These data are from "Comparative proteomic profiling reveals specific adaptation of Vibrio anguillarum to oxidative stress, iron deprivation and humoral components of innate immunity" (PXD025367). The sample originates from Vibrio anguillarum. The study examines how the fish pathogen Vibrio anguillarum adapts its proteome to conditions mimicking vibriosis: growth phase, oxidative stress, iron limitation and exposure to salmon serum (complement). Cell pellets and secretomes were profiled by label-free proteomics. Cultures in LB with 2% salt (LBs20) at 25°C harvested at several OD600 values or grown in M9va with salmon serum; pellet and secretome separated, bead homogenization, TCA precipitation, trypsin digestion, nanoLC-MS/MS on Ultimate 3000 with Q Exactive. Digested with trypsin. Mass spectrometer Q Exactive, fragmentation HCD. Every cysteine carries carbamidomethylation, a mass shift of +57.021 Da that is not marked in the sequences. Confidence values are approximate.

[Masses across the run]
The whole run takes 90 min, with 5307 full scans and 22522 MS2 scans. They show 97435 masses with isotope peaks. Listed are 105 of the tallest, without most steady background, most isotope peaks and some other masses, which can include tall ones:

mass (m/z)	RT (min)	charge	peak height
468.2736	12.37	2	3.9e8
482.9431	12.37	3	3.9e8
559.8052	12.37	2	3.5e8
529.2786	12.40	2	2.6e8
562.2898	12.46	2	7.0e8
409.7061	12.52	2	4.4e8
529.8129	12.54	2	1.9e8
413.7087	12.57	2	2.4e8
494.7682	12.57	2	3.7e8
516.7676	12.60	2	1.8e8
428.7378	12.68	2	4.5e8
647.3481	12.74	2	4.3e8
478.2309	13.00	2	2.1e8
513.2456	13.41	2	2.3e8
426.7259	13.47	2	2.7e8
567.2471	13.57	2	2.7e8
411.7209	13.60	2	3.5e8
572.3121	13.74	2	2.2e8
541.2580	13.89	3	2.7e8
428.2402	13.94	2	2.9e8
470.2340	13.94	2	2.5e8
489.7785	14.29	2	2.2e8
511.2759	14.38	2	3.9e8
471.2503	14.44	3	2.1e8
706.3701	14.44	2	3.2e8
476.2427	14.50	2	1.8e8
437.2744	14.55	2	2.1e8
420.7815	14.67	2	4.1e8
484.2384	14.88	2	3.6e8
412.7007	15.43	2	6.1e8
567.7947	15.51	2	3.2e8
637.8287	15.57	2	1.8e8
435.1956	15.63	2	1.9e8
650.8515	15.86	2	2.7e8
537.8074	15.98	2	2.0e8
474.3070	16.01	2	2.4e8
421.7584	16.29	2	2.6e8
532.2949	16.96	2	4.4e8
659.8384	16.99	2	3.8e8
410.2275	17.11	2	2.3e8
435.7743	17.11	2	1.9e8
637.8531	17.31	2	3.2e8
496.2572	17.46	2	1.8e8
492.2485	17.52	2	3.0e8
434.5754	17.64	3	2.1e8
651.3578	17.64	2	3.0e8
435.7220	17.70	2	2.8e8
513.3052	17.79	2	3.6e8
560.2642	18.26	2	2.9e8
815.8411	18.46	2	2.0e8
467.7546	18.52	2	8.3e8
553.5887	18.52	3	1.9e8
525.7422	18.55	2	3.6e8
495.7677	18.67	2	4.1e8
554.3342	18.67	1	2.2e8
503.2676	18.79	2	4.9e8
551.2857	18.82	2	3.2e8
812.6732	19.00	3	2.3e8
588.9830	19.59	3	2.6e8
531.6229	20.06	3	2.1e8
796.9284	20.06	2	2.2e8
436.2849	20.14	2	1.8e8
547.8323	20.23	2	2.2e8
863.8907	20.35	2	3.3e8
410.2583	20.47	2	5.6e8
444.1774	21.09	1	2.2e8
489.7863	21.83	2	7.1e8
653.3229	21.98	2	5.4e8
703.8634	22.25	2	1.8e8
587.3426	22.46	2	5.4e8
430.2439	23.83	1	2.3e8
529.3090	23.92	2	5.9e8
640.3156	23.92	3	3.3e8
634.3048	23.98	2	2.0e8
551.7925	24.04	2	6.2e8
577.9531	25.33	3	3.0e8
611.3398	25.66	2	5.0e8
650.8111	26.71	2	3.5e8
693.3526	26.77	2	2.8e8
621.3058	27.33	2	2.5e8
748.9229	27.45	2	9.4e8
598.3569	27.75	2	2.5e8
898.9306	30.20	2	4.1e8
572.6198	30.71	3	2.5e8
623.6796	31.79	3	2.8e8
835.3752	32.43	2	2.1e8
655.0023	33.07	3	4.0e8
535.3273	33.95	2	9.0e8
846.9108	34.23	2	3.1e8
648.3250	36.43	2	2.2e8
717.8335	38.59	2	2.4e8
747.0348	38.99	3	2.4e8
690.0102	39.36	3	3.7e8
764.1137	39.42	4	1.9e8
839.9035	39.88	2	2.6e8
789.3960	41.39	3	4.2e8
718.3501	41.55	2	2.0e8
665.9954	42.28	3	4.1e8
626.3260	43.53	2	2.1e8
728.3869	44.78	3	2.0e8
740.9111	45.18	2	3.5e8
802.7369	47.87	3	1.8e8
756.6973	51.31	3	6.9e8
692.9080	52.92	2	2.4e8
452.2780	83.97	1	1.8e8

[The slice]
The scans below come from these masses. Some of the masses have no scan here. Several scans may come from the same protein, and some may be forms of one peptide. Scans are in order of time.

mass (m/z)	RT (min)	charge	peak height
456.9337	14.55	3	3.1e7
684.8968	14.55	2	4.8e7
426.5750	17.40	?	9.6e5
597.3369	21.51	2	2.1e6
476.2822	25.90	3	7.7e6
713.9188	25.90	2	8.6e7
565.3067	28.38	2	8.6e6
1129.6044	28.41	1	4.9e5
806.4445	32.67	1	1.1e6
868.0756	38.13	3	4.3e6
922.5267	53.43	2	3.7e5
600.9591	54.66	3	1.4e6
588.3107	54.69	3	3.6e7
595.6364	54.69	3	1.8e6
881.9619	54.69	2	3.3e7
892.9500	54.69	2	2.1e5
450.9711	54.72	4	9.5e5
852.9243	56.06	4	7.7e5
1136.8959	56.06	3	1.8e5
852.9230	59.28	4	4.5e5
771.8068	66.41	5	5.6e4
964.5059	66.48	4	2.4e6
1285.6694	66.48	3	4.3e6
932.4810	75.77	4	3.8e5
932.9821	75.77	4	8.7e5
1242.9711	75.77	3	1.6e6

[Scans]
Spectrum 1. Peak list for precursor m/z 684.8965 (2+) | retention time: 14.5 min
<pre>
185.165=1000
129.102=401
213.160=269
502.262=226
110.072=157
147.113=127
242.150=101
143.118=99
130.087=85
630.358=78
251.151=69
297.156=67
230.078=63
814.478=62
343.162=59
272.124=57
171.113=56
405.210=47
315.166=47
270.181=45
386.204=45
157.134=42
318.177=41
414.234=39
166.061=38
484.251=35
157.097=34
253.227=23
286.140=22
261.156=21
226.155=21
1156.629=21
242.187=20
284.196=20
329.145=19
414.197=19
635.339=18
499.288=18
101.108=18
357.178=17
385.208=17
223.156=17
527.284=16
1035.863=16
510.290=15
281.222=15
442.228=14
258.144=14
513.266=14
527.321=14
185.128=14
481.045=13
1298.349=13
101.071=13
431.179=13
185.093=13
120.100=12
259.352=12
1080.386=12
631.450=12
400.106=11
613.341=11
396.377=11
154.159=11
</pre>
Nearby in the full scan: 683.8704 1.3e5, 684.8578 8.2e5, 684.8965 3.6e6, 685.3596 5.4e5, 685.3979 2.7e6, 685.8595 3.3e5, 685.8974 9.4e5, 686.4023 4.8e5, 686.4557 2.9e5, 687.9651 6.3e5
ID: IVGDGIAIKPSGNK
Confidence: confident
Also possible: none close
Peak labels: 101.108 [K immonium], 129.102 [y1-H2O], 130.087 [y1-NH3], 143.118 [internal GI-CO], 147.113 [y1], 157.097 [internal VG], 157.134 [internal IA-CO], 171.113 [internal GI], 185.093 [internal PS], 185.128 [internal IA], 185.165 [a2], 213.160 [b2], 226.155 [internal KP], 230.078 [internal GDG], 242.150 [internal GIA], 242.187 [a3], 261.156 [y2], 270.181 [b3], 272.124 [internal VGD], 286.140 [internal DGI], 318.177 [y3], 329.145 [internal VGDG], 343.162 [internal GDGI], 357.178 [internal DGIA], 385.208 [b4], 405.210 [y4], 414.234 [a5], 442.228 [b5], 484.251 [y5-H2O], 502.262 [y5], 630.358 [y6], 814.478 [y8], 1156.629 [y12]

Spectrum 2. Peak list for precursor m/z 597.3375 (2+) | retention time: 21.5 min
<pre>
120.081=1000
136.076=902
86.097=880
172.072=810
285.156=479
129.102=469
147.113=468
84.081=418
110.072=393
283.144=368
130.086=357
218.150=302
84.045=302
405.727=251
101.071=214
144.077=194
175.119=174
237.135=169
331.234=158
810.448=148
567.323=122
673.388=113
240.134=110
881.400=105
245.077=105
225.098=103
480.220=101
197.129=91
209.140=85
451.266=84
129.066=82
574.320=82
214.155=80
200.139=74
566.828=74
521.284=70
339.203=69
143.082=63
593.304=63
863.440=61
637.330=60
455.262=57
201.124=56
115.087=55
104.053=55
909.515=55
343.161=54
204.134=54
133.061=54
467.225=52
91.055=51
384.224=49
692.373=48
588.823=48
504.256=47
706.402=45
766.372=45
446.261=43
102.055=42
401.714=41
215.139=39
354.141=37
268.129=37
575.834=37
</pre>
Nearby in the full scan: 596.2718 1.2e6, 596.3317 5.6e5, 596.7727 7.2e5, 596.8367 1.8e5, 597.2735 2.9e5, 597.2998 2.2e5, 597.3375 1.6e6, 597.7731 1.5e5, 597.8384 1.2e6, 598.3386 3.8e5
ID: no reliable match

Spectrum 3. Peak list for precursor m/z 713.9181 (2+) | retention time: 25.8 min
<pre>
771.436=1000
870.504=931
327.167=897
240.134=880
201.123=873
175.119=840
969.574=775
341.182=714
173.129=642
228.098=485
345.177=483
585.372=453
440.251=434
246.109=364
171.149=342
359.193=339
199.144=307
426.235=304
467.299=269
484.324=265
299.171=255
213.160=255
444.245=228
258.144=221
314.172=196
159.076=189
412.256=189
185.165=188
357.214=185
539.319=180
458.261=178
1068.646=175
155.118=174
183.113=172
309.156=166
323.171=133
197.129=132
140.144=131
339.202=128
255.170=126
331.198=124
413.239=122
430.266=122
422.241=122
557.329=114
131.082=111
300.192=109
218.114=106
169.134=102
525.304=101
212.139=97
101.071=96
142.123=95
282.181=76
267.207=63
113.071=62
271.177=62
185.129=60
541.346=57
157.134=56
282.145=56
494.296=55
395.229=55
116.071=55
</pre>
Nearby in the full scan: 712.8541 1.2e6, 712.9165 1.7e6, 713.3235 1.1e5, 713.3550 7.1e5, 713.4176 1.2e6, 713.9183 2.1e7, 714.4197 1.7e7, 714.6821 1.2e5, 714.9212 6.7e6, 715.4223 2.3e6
ID: LSGTVVVGETPVLR
Confidence: confident
Also possible: none close
Peak labels: 131.082 [internal GT-CO], 159.076 [internal GT], 169.134 [internal PV-CO], 171.149 [internal VV-CO], 173.129 [a2], 175.119 [y1], 183.113 [b2-H2O], 185.165 [internal VL-CO], 197.129 [internal PV], 199.144 [internal VV], 201.123 [b2], 213.160 [internal VL], 228.098 [internal SGT-H2O], 240.134 [b3-H2O], 246.109 [internal SGT], 258.144 [b3], 271.177 [y2-NH3], 282.181 [internal TVV-H2O], 300.192 [internal TVV], 331.198 [a4], 341.182 [b4-H2O], 345.177 [internal SGTV], 357.214 [internal GTVV], 359.193 [b4], 430.266 [a5], 440.251 [b5-H2O], 458.261 [b5], 467.299 [y4-NH3], 484.324 [y4], 539.319 [b6-H2O], 557.329 [b6], 585.372 [y5], 771.436 [y7], 870.504 [y8], 969.574 [y9], 1068.646 [y10]

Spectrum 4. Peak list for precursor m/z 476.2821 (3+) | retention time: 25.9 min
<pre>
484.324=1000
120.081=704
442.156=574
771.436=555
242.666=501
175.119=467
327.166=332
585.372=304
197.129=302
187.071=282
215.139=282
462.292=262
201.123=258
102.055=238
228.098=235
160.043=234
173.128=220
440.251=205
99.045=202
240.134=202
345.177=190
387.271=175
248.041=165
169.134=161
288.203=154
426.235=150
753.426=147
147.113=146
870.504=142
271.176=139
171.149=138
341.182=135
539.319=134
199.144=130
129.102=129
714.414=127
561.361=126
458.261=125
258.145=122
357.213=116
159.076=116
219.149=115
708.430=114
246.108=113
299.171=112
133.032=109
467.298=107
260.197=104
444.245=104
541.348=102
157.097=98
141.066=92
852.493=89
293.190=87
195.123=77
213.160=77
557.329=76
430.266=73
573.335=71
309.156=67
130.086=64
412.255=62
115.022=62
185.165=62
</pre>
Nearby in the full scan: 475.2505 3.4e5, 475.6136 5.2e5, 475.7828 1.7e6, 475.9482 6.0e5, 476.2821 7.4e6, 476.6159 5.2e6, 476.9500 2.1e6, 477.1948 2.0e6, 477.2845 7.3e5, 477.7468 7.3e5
The same neutral mass as scan 3, at another charge and at about the same time. Recurring here: that scan's b3, b5, b6, y1, y4, y5, y7 and y8.
ID: LSGTVVVGETPVLR
Confidence: confident
Also possible: none close
Peak labels: 102.055 [E immonium], 129.102 [internal VG-CO], 141.066 [internal GT-H2O], 157.097 [internal VG], 159.076 [internal GT], 169.134 [internal PV-CO], 171.149 [internal VV-CO], 173.128 [a2], 175.119 [y1], 185.165 [internal VL-CO], 187.071 [internal GE], 197.129 [internal PV], 199.144 [internal VV], 201.123 [b2], 213.160 [internal VL], 228.098 [internal SGT-H2O], 240.134 [b3-H2O], 242.666 [y4++], 246.108 [internal SGT], 258.145 [b3], 271.176 [y2-NH3], 288.203 [y2], 293.190 [y5++], 341.182 [b4-H2O], 345.177 [internal SGTV], 357.213 [internal GTVV], 387.271 [y3], 430.266 [a5], 440.251 [b5-H2O], 458.261 [b5], 467.298 [y4-NH3], 484.324 [y4], 539.319 [b6-H2O], 557.329 [b6], 585.372 [y5], 714.414 [y6], 753.426 [y7-H2O], 771.436 [y7], 852.493 [y8-H2O], 870.504 [y8]

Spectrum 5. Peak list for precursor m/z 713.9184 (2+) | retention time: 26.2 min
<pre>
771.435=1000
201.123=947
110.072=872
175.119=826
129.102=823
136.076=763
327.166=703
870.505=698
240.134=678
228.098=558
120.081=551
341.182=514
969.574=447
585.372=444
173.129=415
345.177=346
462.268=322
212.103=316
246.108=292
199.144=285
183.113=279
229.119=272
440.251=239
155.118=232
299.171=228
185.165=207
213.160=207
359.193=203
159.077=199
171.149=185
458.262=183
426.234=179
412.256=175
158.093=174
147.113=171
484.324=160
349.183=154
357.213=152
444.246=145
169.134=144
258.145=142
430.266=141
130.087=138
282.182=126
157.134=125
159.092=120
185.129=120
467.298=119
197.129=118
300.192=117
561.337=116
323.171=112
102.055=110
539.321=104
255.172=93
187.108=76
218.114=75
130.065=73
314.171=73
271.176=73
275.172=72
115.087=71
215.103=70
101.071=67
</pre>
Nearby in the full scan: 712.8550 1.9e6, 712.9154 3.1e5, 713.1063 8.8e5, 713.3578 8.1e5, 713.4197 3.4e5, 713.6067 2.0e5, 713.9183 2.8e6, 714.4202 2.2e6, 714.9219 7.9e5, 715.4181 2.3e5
The same precursor as scan 3 and at about the same time. Recurring here: that scan's b4, b5, y1, y4, y5, y7, y8 and y9.
ID: LSGTVVVGETPVLR
Confidence: confident
Also possible: none close
Peak labels: 102.055 [E immonium], 158.093 [y1-NH3], 159.077 [internal GT], 169.134 [internal PV-CO], 171.149 [internal VV-CO], 173.129 [a2], 175.119 [y1], 183.113 [b2-H2O], 185.165 [internal VL-CO], 197.129 [internal PV], 199.144 [internal VV], 201.123 [b2], 213.160 [internal VL], 228.098 [internal SGT-H2O], 240.134 [b3-H2O], 246.108 [internal SGT], 258.145 [b3], 271.176 [y2-NH3], 282.182 [internal TVV-H2O], 300.192 [internal TVV], 341.182 [b4-H2O], 345.177 [internal SGTV], 357.213 [internal GTVV], 359.193 [b4], 430.266 [a5], 440.251 [b5-H2O], 458.262 [b5], 467.298 [y4-NH3], 484.324 [y4], 539.321 [b6-H2O], 585.372 [y5], 771.435 [y7], 870.505 [y8], 969.574 [y9]

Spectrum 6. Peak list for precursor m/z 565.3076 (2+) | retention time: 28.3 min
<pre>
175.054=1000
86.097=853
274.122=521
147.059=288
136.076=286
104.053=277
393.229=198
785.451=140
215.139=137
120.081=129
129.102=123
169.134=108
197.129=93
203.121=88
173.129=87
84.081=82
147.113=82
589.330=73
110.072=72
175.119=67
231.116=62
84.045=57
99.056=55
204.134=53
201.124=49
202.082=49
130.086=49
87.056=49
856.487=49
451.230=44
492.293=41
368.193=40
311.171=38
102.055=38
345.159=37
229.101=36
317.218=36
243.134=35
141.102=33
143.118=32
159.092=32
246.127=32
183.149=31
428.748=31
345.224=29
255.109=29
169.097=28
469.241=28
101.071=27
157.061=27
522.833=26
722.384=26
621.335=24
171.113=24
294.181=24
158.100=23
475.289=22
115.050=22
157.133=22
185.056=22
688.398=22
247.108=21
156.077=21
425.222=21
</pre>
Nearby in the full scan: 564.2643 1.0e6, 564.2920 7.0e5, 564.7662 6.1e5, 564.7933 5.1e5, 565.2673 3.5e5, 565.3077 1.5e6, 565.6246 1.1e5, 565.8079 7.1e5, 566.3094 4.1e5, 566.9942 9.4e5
ID: [+43.0058]-MVAPVNGTIGK
Confidence: fairly confident
Also possible: none close
Peak labels: 84.081 [K-NH3 immonium], 86.097 [L/I immonium], 87.056 [N immonium], 104.053 [M immonium], 129.102 [y1-H2O], 130.086 [y1-NH3], 141.102 [internal AP-CO], 143.118 [internal VA-CO], 147.059 [a1], 147.113 [y1], 169.097 [internal AP], 169.134 [internal PV-CO], 171.113 [internal VA], 175.054 [b1], 197.129 [internal PV], 204.134 [y2], 215.139 [internal TI], 246.127 [a2], 274.122 [b2], 311.171 [internal PVN], 317.218 [y3], 345.159 [b3], 368.193 [internal PVNG], 393.229 [y8++], 428.748 [y9++], 469.241 [internal PVNGT], 475.289 [y5], 589.330 [y6], 688.398 [y7], 785.451 [y8], 856.487 [y9]

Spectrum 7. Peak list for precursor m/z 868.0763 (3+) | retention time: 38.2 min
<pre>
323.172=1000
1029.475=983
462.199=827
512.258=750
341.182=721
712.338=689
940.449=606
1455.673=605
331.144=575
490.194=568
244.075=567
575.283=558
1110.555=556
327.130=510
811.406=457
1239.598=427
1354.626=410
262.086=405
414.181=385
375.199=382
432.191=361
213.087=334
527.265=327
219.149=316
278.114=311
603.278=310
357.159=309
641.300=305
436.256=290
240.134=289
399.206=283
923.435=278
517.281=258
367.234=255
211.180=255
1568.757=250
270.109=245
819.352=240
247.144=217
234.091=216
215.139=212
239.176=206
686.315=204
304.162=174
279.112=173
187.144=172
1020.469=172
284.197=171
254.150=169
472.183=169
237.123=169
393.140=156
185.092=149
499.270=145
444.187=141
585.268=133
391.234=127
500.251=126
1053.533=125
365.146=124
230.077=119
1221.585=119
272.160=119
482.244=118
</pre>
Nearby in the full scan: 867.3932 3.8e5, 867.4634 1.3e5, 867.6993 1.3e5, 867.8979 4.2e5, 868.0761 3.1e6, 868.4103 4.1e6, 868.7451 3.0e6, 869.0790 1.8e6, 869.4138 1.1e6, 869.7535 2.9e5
ID: GLCTLPDGGYLTDEGIEVAEHAER
Confidence: confident
Also possible: none close
Peak labels: 185.092 [internal PD-CO], 187.144 [internal TL-CO], 213.087 [internal PD], 215.139 [internal TL], 230.077 [internal DGG], 234.091 [internal CT-CO], 244.075 [internal CT-H2O], 262.086 [internal CT], 270.109 [internal PDG], 278.114 [internal GGY], 304.162 [y2], 327.130 [internal PDGG], 331.144 [b3], 375.199 [y3], 393.140 [internal DGGY], 414.181 [b4-H2O], 432.191 [b4], 490.194 [internal PDGGY], 512.258 [y4], 527.265 [y9++], 603.278 [internal PDGGYL], 641.300 [y5], 712.338 [y6], 811.406 [y7], 923.435 [y17++], 940.449 [y8], 1020.469 [y19-H2O++], 1029.475 [y19++], 1053.533 [y9], 1110.555 [y10], 1221.585 [y11-H2O], 1239.598 [y11], 1354.626 [y12], 1455.673 [y13], 1568.757 [y14]

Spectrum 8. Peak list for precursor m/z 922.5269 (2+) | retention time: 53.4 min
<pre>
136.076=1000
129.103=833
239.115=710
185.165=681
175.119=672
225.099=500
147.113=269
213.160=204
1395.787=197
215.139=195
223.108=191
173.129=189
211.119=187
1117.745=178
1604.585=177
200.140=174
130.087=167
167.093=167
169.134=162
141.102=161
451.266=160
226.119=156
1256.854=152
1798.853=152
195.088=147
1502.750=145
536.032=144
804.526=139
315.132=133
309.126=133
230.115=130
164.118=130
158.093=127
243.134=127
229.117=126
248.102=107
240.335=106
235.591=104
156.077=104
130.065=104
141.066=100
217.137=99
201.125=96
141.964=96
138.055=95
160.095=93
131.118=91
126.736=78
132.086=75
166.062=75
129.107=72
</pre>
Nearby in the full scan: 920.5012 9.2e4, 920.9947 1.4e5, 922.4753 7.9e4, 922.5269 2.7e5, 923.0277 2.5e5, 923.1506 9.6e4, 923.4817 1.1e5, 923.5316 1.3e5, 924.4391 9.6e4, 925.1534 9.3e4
ID: not identified

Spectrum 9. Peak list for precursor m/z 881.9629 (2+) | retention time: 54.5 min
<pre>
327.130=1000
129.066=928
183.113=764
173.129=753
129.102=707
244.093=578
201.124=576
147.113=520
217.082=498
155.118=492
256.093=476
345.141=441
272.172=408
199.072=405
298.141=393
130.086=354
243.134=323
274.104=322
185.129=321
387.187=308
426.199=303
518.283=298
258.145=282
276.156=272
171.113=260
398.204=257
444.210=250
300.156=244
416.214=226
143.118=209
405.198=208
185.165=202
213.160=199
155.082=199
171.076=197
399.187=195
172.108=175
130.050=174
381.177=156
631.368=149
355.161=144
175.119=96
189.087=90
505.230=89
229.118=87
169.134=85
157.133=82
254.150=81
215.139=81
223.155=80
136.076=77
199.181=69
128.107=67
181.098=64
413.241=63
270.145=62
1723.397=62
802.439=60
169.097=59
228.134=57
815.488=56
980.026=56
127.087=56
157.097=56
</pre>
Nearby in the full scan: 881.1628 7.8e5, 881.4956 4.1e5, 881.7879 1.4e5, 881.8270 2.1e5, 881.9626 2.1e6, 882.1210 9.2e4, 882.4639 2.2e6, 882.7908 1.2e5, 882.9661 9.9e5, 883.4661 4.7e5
ID: AGDTVIEFDLALLEEK
Confidence: confident
Also possible: none close
Peak labels: 129.066 [b2], 129.102 [y1-H2O], 130.086 [y1-NH3], 147.113 [y1], 244.093 [b3], 256.093 [internal GDT-H2O], 258.145 [y2-H2O], 274.104 [internal GDT], 276.156 [y2], 300.156 [internal DLA], 327.130 [b4-H2O], 345.141 [b4], 387.187 [y3-H2O], 405.198 [y3], 413.241 [internal DLAL], 416.214 [a5], 426.199 [b5-H2O], 444.210 [b5], 505.230 [internal IEFD], 518.283 [y4], 631.368 [y5], 815.488 [y7]

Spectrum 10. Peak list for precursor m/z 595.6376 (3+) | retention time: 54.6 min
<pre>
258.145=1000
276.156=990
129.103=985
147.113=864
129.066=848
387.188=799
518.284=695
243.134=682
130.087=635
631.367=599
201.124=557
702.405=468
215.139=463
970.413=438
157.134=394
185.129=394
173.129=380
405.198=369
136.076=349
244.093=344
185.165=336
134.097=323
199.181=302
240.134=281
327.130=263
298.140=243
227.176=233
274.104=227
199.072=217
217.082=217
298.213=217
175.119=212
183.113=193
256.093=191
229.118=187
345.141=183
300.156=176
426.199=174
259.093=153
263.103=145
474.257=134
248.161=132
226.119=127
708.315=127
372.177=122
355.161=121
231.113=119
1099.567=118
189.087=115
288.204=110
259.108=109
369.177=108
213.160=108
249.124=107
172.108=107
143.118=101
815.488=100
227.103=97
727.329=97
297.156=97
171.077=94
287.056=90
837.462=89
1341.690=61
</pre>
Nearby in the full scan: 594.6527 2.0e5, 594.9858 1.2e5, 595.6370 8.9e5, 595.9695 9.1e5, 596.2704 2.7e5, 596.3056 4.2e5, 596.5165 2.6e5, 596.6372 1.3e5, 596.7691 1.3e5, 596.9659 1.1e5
Relative to scan 9, this peptide measures about 21.98 Da heavier. Shared peaks include scan 9's b3, b4, y1, y2, y3, y4, y5 and y7.
ID: AGDTVIEFDLALLEEK plus a sodium ion in place of a proton (+21.982 Da), site not determined
Confidence: fairly confident
Also possible: none close
Peak labels: 129.066 [b2], 129.103 [y1-H2O], 130.087 [y1-NH3], 147.113 [y1], 157.134 [internal LA-CO], 173.129 [internal TV-CO], 183.113 [internal TV-H2O], 185.129 [internal LA], 185.165 [internal VI-CO], 189.087 [internal DT-CO], 199.072 [internal DT-H2O], 199.181 [internal LL-CO], 201.124 [internal TV], 213.160 [internal VI], 215.139 [internal IE-CO], 217.082 [internal DT], 227.176 [internal LL], 243.134 [internal IE], 244.093 [b3], 256.093 [internal GDT-H2O], 258.145 [y2-H2O], 259.093 [internal EE], 274.104 [internal GDT], 276.156 [y2], 298.213 [internal LAL], 327.130 [b4-H2O], 345.141 [b4], 372.177 [internal LEE], 387.188 [y3-H2O], 405.198 [y3], 426.199 [b5-H2O], 518.284 [y4], 631.367 [y5], 702.405 [y6], 815.488 [y7], 970.413 [b9], 1099.567 [y9], 1341.690 [y11]

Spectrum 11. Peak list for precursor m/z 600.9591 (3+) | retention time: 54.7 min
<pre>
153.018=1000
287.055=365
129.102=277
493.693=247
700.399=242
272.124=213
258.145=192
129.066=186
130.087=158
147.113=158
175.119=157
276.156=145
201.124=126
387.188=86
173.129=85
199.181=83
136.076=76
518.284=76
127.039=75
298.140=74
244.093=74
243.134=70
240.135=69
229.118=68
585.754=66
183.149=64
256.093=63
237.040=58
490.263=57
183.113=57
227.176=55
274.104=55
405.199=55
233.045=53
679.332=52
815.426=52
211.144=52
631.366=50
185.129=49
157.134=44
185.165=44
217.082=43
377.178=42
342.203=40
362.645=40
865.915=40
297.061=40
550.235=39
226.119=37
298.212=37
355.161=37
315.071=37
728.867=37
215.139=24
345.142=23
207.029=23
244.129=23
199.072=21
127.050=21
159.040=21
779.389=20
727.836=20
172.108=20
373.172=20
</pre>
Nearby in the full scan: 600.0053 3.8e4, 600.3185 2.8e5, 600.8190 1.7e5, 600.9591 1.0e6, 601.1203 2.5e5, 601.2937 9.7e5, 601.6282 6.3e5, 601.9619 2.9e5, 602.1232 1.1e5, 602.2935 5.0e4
Against scan 9, the neutral mass is about 37.94 Da heavier. Recurring here: scan 9's b2, b3, b4, y1, y2, y3, y4 and y5.
ID: AGDTVIEFDLALLEEK and a calcium ion in place of two protons (+37.947 Da), position not fixed by the fragments
Confidence: fairly confident
Also possible: none close
Peak labels: 129.066 [b2], 129.102 [y1-H2O], 130.087 [y1-NH3], 147.113 [y1], 244.093 [b3], 256.093 [internal GDT-H2O], 258.145 [y2-H2O], 274.104 [internal GDT], 276.156 [y2], 298.212 [internal LAL], 342.203 [internal VIE], 345.142 [b4], 373.172 [internal GDTV], 387.188 [y3-H2O], 405.199 [y3], 518.284 [y4], 631.366 [y5], 679.332 [y11++], 728.867 [y12++], 779.389 [y13++]

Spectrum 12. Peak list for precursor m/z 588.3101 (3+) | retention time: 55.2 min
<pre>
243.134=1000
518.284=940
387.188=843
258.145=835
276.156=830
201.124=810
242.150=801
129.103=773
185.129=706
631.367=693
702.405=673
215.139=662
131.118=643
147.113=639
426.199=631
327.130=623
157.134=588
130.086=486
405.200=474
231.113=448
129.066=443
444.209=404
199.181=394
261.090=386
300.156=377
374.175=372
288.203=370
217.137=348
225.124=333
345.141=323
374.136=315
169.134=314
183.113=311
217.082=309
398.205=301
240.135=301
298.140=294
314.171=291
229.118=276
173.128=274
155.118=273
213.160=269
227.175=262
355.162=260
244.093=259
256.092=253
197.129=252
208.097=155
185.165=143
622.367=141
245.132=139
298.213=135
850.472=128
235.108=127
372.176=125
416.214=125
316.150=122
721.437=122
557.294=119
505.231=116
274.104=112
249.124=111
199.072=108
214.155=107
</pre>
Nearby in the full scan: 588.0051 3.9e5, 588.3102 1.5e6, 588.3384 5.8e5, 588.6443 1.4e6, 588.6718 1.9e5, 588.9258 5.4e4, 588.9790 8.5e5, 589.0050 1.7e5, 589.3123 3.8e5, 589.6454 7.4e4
Same neutral mass as scan 9, in a different charge state. The peaks in common include that scan's b3, b4, b5, y1, y2, y3, y4 and y5.
ID: AGDTVIEFDLALLEEK
Confidence: confident
Also possible: none close
Peak labels: 129.066 [b2], 129.103 [y1-H2O], 130.086 [y1-NH3], 147.113 [y1], 244.093 [b3], 256.092 [internal GDT-H2O], 258.145 [y2-H2O], 274.104 [internal GDT], 276.156 [y2], 298.140 [internal DTV-H2O], 298.213 [internal LAL], 300.156 [internal DLA], 316.150 [internal DTV], 327.130 [b4-H2O], 345.141 [b4], 372.176 [internal LEE], 387.188 [y3-H2O], 405.200 [y3], 416.214 [a5], 426.199 [b5-H2O], 444.209 [b5], 505.231 [internal IEFD], 518.284 [y4], 557.294 [b6], 631.367 [y5], 702.405 [y6]

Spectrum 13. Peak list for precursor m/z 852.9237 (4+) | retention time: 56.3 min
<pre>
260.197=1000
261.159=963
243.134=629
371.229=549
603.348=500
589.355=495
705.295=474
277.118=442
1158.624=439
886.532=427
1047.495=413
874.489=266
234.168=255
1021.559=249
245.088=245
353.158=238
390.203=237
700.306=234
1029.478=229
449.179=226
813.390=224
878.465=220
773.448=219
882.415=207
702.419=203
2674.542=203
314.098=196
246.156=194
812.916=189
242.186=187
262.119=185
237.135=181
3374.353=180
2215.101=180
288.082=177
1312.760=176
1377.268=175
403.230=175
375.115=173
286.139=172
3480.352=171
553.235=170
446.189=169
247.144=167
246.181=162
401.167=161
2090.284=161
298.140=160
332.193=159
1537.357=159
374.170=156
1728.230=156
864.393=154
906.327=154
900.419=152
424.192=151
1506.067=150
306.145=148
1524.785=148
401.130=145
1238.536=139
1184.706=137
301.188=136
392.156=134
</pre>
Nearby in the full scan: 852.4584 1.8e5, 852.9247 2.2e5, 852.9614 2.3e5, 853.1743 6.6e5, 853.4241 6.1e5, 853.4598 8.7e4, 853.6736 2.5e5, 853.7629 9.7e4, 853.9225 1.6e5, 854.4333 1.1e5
ID: IFETNHAFSIESDDGVELFVHFGIDTVELK
Confidence: fairly confident
Also possible: none close
Peak labels: 242.186 [y2-H2O], 260.197 [y2], 261.159 [b2], 286.139 [internal GVE], 288.082 [internal DDG], 306.145 [internal AFS], 353.158 [internal TNH], 371.229 [y3-H2O], 375.115 [internal SDDG], 390.203 [b3], 401.167 [internal DGVE], 424.192 [internal TNHA], 589.355 [y5], 813.390 [b7], 874.489 [y8], 1021.559 [y9], 1029.478 [b9-H2O], 1047.495 [b9], 1158.624 [y10]

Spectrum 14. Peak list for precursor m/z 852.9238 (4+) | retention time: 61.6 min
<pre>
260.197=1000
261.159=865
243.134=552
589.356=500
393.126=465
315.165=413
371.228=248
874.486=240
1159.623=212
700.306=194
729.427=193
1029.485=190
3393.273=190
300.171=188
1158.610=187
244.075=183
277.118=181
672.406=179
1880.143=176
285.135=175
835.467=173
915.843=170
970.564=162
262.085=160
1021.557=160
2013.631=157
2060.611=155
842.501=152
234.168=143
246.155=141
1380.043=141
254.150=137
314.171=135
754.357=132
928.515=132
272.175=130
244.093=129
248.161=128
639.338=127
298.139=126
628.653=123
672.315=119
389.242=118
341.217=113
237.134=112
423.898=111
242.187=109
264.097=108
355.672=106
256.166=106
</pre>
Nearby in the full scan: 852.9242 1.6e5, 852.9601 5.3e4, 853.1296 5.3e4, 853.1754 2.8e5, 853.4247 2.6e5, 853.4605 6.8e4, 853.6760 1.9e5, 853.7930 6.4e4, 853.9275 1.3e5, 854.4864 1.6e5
The same precursor as scan 13, but 5 min later. Shared peaks include that scan's b2, y2, y5, y8, y9 and y10.
ID: IFETNHAFSIESDDGVELFVHFGIDTVELK
Confidence: tentative
Also possible: none close
Peak labels: 242.187 [y2-H2O], 260.197 [y2], 261.159 [b2], 371.228 [y3-H2O], 389.242 [y3], 589.356 [y5], 874.486 [y8], 1021.557 [y9], 1029.485 [b9-H2O], 1158.610 [y10], 1159.623 [y10 isotope]

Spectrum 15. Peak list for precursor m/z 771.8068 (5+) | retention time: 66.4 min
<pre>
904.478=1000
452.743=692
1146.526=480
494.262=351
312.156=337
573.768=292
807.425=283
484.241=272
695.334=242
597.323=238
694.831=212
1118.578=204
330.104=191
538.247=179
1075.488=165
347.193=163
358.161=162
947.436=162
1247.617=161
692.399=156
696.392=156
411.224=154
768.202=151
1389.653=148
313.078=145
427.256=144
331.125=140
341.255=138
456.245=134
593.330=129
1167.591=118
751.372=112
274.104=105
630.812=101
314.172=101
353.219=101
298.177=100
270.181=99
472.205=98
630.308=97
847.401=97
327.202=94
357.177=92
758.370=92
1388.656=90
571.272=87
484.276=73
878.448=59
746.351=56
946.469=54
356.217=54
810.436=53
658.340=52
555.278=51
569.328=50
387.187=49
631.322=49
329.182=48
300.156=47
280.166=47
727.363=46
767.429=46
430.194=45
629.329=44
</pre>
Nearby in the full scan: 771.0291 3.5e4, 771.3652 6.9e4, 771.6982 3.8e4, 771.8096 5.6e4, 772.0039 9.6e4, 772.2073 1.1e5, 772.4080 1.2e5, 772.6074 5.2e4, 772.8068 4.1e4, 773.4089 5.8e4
ID: KLVSDDSSDAGAIEIIAPLSGEIVNIEDVPDVVFAEK
Confidence: fairly confident
Also possible: none close
Peak labels: 274.104 [internal SDA], 280.166 [internal PLS-H2O], 298.177 [internal PLS], 300.156 [internal GEI], 312.156 [internal DVP], 314.172 [internal AIE], 327.202 [internal IVN], 329.182 [y3-H2O], 331.125 [internal SDAG], 341.255 [b3], 347.193 [y3], 356.217 [internal IEI], 357.177 [internal NIE], 358.161 [internal IED], 387.187 [internal LSGE], 411.224 [internal VPDV], 427.256 [internal AIEI], 452.743 [y8++], 456.245 [internal EIVN], 472.205 [internal NIED], 484.241 [internal PLSGE], 494.262 [y4], 538.247 [b11++], 573.768 [b12++], 593.330 [y5], 597.323 [internal PLSGEI], 629.329 [internal PDVVFA], 630.308 [b13++], 630.812 [b13++ isotope], 658.340 [b6], 692.399 [y6], 694.831 [b14++], 695.334 [b14++ isotope], 727.363 [b7-H2O], 751.372 [b15++], 768.202 [p-H2O^5], 807.425 [y7], 904.478 [y8], 947.436 [b9], 1075.488 [b11], 1118.578 [y10], 1146.526 [b12], 1247.617 [y11], 1388.656 [b14], 1389.653 [b14 isotope]

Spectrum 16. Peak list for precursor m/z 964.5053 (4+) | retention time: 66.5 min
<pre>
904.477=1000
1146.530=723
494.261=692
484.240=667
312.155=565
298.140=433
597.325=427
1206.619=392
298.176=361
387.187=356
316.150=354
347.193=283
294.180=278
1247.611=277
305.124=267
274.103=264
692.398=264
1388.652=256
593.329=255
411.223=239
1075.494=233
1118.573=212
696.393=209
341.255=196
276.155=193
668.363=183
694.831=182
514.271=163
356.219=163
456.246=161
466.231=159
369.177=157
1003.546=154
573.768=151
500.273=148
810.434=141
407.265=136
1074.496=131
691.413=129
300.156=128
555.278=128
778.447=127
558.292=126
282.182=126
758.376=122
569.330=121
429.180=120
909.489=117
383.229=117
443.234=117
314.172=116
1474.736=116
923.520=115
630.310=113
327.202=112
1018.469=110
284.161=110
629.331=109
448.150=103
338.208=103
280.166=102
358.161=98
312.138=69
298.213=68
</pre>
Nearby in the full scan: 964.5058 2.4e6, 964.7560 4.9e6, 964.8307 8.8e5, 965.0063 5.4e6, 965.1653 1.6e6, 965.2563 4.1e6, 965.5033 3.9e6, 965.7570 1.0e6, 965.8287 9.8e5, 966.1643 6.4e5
The same neutral mass as scan 15, at another charge and at about the same time. Shared peaks include scan 15's b14++, y3, y4, y5, y6, y8, y10 and y11.
ID: KLVSDDSSDAGAIEIIAPLSGEIVNIEDVPDVVFAEK
Confidence: fairly confident
Also possible: none close
Peak labels: 274.103 [internal SDA], 276.155 [y2], 280.166 [internal PLS-H2O], 282.182 [internal IAP], 298.176 [internal PLS], 298.213 [internal IIA], 300.156 [internal GEI], 312.155 [internal DVP], 314.172 [internal AIE], 327.202 [internal IVN], 338.208 [internal IEI-H2O], 341.255 [b3], 347.193 [y3], 356.219 [internal IEI], 358.161 [internal IED], 387.187 [internal LSGE], 411.223 [internal VPDV], 456.246 [internal EIVN], 484.240 [internal PLSGE], 494.261 [y4], 558.292 [internal PDVVF], 573.768 [b12++], 593.329 [y5], 597.325 [internal PLSGEI], 629.331 [internal PDVVFA], 630.310 [b13++], 692.398 [y6], 694.831 [b14++], 904.477 [y8], 1003.546 [y9], 1018.469 [b10], 1075.494 [b11], 1118.573 [y10], 1146.530 [b12], 1247.611 [y11], 1388.652 [b14], 1474.736 [y13]

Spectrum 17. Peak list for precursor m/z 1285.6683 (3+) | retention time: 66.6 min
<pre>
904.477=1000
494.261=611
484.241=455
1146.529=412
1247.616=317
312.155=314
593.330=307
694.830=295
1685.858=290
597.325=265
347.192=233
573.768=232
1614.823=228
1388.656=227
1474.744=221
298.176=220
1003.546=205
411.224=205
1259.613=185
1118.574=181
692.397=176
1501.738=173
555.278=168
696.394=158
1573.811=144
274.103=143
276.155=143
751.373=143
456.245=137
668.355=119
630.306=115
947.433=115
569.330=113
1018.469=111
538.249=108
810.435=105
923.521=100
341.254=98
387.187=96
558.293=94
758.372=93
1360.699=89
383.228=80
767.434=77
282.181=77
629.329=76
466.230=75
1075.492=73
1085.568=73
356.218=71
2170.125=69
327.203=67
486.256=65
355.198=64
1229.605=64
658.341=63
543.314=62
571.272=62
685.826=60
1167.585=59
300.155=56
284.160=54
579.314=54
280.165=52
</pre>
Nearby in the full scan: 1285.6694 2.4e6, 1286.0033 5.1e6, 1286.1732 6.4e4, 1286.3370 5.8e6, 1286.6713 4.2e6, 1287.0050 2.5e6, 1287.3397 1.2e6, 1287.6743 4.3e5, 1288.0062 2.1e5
The same neutral mass as scan 16, in a different charge state and at about the same time. Shared peaks include scan 16's y4, y5, y6, y8, y9, y10, y11 and y13.
ID: KLVSDDSSDAGAIEIIAPLSGEIVNIEDVPDVVFAEK
Confidence: confident
Also possible: none close
Peak labels: 274.103 [internal SDA], 276.155 [y2], 280.165 [internal PLS-H2O], 282.181 [internal IAP], 298.176 [internal PLS], 300.155 [internal GEI], 312.155 [internal DVP], 327.203 [internal IVN], 341.254 [b3], 347.192 [y3], 355.198 [internal PLSG], 356.218 [internal IEI], 387.187 [internal LSGE], 411.224 [internal VPDV], 456.245 [internal EIVN], 484.241 [internal PLSGE], 494.261 [y4], 538.249 [b11++], 543.314 [b5], 558.293 [internal PDVVF], 573.768 [b12++], 593.330 [y5], 597.325 [internal PLSGEI], 629.329 [internal PDVVFA], 630.306 [b13++], 658.341 [b6], 685.826 [b14-H2O++], 692.397 [y6], 694.830 [b14++], 751.373 [b15++], 904.477 [y8], 947.433 [b9], 1003.546 [y9], 1018.469 [b10], 1075.492 [b11], 1085.568 [y20++], 1118.574 [y10], 1146.529 [b12], 1229.605 [y11-H2O], 1247.616 [y11], 1259.613 [b13], 1360.699 [y12], 1388.656 [b14], 1474.744 [y13], 1501.738 [b15], 1573.811 [y14], 1614.823 [b16], 1685.858 [b17], 2170.125 [y20]

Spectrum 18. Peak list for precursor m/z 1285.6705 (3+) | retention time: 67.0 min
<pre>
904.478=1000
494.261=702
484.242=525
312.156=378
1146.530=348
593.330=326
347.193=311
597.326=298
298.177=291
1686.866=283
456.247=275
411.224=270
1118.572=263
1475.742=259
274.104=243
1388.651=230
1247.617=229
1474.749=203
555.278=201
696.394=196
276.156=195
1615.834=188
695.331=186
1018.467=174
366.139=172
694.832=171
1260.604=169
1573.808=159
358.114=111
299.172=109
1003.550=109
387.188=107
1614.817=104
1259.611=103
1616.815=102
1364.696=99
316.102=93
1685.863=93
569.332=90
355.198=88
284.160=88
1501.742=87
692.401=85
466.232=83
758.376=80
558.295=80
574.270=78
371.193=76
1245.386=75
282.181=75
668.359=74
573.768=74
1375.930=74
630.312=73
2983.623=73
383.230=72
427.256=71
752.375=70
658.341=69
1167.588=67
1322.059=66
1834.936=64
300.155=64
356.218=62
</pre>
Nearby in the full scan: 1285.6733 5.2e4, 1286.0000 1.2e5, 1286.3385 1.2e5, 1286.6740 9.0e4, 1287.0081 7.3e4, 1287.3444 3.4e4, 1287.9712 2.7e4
Same neutral mass as scan 16, in a different charge state. The peaks in common include scan 16's y4, y5, y6, y8, y9, y10, y11 and y13.
ID: KLVSDDSSDAGAIEIIAPLSGEIVNIEDVPDVVFAEK
Confidence: confident
Also possible: none close
Peak labels: 274.104 [internal SDA], 276.156 [y2], 282.181 [internal IAP], 298.177 [internal PLS], 300.155 [internal GEI], 312.156 [internal DVP], 347.193 [y3], 355.198 [internal PLSG], 356.218 [internal IEI], 371.193 [internal GAIE], 387.188 [internal LSGE], 411.224 [internal VPDV], 427.256 [internal AIEI], 456.247 [internal EIVN], 484.242 [internal PLSGE], 494.261 [y4], 558.295 [internal PDVVF], 573.768 [b12++], 574.270 [b12++ isotope], 593.330 [y5], 597.326 [internal PLSGEI], 630.312 [b13++], 658.341 [b6], 692.401 [y6], 694.832 [b14++], 695.331 [b14++ isotope], 904.478 [y8], 1003.550 [y9], 1018.467 [b10], 1118.572 [y10], 1146.530 [b12], 1247.617 [y11], 1259.611 [b13], 1388.651 [b14], 1474.749 [y13], 1475.742 [y13 isotope], 1501.742 [b15], 1573.808 [y14], 1614.817 [b16], 1615.834 [b16 isotope], 1685.863 [b17]

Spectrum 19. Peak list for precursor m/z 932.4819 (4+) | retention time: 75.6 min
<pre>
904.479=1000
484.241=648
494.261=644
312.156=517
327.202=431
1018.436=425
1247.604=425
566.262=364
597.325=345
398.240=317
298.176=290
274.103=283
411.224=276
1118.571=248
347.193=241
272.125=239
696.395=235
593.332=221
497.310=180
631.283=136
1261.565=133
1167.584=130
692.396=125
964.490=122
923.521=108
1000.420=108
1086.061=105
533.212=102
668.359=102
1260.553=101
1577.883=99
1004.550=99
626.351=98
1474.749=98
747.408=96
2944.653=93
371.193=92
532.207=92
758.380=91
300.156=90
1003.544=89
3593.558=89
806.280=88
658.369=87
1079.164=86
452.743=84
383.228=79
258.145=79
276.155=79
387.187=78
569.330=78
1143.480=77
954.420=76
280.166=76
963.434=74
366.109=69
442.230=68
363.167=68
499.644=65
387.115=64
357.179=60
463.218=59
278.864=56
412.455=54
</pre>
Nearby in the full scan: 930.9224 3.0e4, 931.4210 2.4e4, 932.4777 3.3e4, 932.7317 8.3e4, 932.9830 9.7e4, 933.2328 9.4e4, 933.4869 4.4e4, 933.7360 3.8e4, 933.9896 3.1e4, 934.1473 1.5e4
Compared with scan 17, the neutral mass is about 128.08 Da lighter. Shared peaks include scan 17's y4, y5, y6, y8, y9, y10, y11 and y13. Moved by the same mass: scan 17's b12 to 1018.436 (b11 here), b14 to 1260.553 (b13 here).
ID: LVSDDSSDAGAIEIIAPLSGEIVNIEDVPDVVFAEK
Confidence: fairly confident
Also possible: none close
Peak labels: 258.145 [y2-H2O], 274.103 [internal SDA], 276.155 [y2], 280.166 [internal PLS-H2O], 298.176 [internal PLS], 300.156 [internal GEI], 312.156 [internal DVP], 327.202 [internal IVN], 347.193 [y3], 357.179 [internal NIE], 371.193 [internal GAIE], 387.187 [internal LSGE], 411.224 [internal VPDV], 452.743 [y8++], 484.241 [internal PLSGE], 494.261 [y4], 593.332 [y5], 597.325 [internal PLSGEI], 692.396 [y6], 904.479 [y8], 1000.420 [b11-H2O], 1003.544 [y9], 1004.550 [y9 isotope], 1018.436 [b11], 1118.571 [y10], 1247.604 [y11], 1260.553 [b13], 1261.565 [b13 isotope], 1474.749 [y13]

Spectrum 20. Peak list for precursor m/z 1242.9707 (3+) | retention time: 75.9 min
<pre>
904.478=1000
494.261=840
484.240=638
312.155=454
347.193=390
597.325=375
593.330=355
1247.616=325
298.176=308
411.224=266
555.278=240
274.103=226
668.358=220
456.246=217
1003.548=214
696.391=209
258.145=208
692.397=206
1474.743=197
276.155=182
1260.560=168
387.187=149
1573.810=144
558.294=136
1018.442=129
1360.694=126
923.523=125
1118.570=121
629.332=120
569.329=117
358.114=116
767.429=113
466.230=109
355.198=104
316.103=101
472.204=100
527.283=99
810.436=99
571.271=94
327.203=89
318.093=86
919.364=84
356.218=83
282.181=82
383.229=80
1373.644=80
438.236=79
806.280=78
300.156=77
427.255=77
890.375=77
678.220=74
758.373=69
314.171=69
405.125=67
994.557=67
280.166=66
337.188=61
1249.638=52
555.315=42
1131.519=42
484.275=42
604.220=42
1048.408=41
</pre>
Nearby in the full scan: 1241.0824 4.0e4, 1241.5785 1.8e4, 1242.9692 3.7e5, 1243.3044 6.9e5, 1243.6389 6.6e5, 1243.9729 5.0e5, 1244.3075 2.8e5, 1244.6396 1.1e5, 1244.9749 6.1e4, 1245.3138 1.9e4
Same neutral mass as scan 19, in a different charge state and at about the same time. Recurring here: that scan's y4, y5, y6, y8, y9, y10, y11 and y13.
ID: LVSDDSSDAGAIEIIAPLSGEIVNIEDVPDVVFAEK
Confidence: fairly confident
Also possible: none close
Peak labels: 258.145 [y2-H2O], 274.103 [internal SDA], 276.155 [y2], 280.166 [internal PLS-H2O], 282.181 [b3-H2O], 298.176 [internal PLS], 300.156 [internal GEI], 312.155 [internal DVP], 314.171 [internal AIE], 318.093 [internal SDD], 327.203 [internal IVN], 347.193 [y3], 355.198 [internal PLSG], 356.218 [internal IEI], 387.187 [internal LSGE], 405.125 [internal SDDS], 411.224 [internal VPDV], 427.255 [internal AIEI], 456.246 [internal EIVN], 472.204 [internal NIED], 484.240 [internal PLSGE], 494.261 [y4], 558.294 [internal PDVVF], 593.330 [y5], 597.325 [internal PLSGEI], 629.332 [internal PDVVFA], 692.397 [y6], 890.375 [b9], 904.478 [y8], 1003.548 [y9], 1018.442 [b11], 1118.570 [y10], 1131.519 [b12], 1247.616 [y11], 1260.560 [b13], 1360.694 [y12], 1373.644 [b14], 1474.743 [y13], 1573.810 [y14]

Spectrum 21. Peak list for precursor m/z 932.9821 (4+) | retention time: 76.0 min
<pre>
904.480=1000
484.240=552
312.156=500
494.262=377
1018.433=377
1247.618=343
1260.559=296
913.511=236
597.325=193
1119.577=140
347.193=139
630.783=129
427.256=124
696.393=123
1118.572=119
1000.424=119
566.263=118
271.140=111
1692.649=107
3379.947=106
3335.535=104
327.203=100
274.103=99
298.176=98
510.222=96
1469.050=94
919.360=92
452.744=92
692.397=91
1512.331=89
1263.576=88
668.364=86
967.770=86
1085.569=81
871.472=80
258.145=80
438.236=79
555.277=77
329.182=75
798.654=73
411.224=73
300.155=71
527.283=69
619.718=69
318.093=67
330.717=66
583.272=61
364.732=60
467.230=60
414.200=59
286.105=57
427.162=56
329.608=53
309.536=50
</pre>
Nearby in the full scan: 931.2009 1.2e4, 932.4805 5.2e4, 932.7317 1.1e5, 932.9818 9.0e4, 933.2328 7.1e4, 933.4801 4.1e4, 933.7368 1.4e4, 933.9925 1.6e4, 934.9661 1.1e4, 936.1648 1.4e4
ID: LVSDDSSDAGAIEIIAPLSGEIVNIEDVPDVVFAEK as its M+2 isotope
Confidence: fairly confident
Also possible: none close
Peak labels: 258.145 [y2-H2O], 274.103 [internal SDA], 298.176 [internal PLS], 300.155 [internal GEI], 312.156 [internal DVP], 318.093 [internal SDD], 327.203 [internal IVN], 329.182 [y3-H2O], 347.193 [y3], 411.224 [internal VPDV], 427.256 [internal AIEI], 452.744 [y8++], 484.240 [internal PLSGE], 494.262 [y4], 597.325 [internal PLSGEI], 692.397 [y6], 904.480 [y8], 1000.424 [b11-H2O], 1018.433 [b11], 1085.569 [y20++], 1118.572 [y10], 1119.577 [y10 isotope], 1247.618 [y11], 1260.559 [b13]

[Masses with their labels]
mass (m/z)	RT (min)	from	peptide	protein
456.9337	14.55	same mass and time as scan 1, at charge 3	IVGDGIAIKPSGNK	crr
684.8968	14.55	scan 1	IVGDGIAIKPSGNK	crr
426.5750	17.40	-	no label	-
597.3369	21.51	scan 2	no label	-
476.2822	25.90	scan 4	LSGTVVVGETPVLR	crr
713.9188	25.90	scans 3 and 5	LSGTVVVGETPVLR	crr
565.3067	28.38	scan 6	[+43.0058]-MVAPVNGTIGK	crr
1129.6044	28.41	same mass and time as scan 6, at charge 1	[+43.0058]-MVAPVNGTIGK	crr
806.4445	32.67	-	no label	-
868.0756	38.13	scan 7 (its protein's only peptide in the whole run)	GLCTLPDGGYLTDEGIEVAEHAER	TIGR02647 family protein (A0A191W3B5) (rests on one peptide)
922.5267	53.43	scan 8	no label	-
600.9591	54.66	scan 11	AGDTVIEFDLALLEEK + a calcium ion in place of two protons (+37.947 Da) (site open)	crr
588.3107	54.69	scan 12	AGDTVIEFDLALLEEK	crr
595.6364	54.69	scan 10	AGDTVIEFDLALLEEK + a sodium ion in place of a proton (+21.982 Da) (site open)	crr
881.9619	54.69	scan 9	AGDTVIEFDLALLEEK	crr
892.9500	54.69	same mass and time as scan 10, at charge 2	AGDTVIEFDLALLEEK with a sodium ion in place of a proton (+21.982 Da); the site is not settled	crr
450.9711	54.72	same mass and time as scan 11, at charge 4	AGDTVIEFDLALLEEK plus a calcium ion in place of two protons (+37.947 Da), site not determined	crr
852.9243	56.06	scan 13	IFETNHAFSIESDDGVELFVHFGIDTVELK	crr
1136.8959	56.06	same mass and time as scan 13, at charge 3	IFETNHAFSIESDDGVELFVHFGIDTVELK	crr
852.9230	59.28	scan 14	IFETNHAFSIESDDGVELFVHFGIDTVELK (uncertain)	crr, if the peptide is right
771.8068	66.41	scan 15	KLVSDDSSDAGAIEIIAPLSGEIVNIEDVPDVVFAEK	crr
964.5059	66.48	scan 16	KLVSDDSSDAGAIEIIAPLSGEIVNIEDVPDVVFAEK	crr
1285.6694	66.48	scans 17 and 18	KLVSDDSSDAGAIEIIAPLSGEIVNIEDVPDVVFAEK	crr
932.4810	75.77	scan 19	LVSDDSSDAGAIEIIAPLSGEIVNIEDVPDVVFAEK	crr
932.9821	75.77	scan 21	LVSDDSSDAGAIEIIAPLSGEIVNIEDVPDVVFAEK as its M+2 isotope	crr
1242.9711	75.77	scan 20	LVSDDSSDAGAIEIIAPLSGEIVNIEDVPDVVFAEK	crr

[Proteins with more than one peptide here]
- Scans 1, 3, 4, 5, 6, 9, 10, 11, 12, 13, 15, 16, 17, 18, 19, 20 and 21: 7 peptides of PTS system glucose-specific EIIA component (crr, A0A191W2J5). These scans cover residues 9-100, 116-131 and 153-166 of its 169 residues. Scan 14 may belong here too.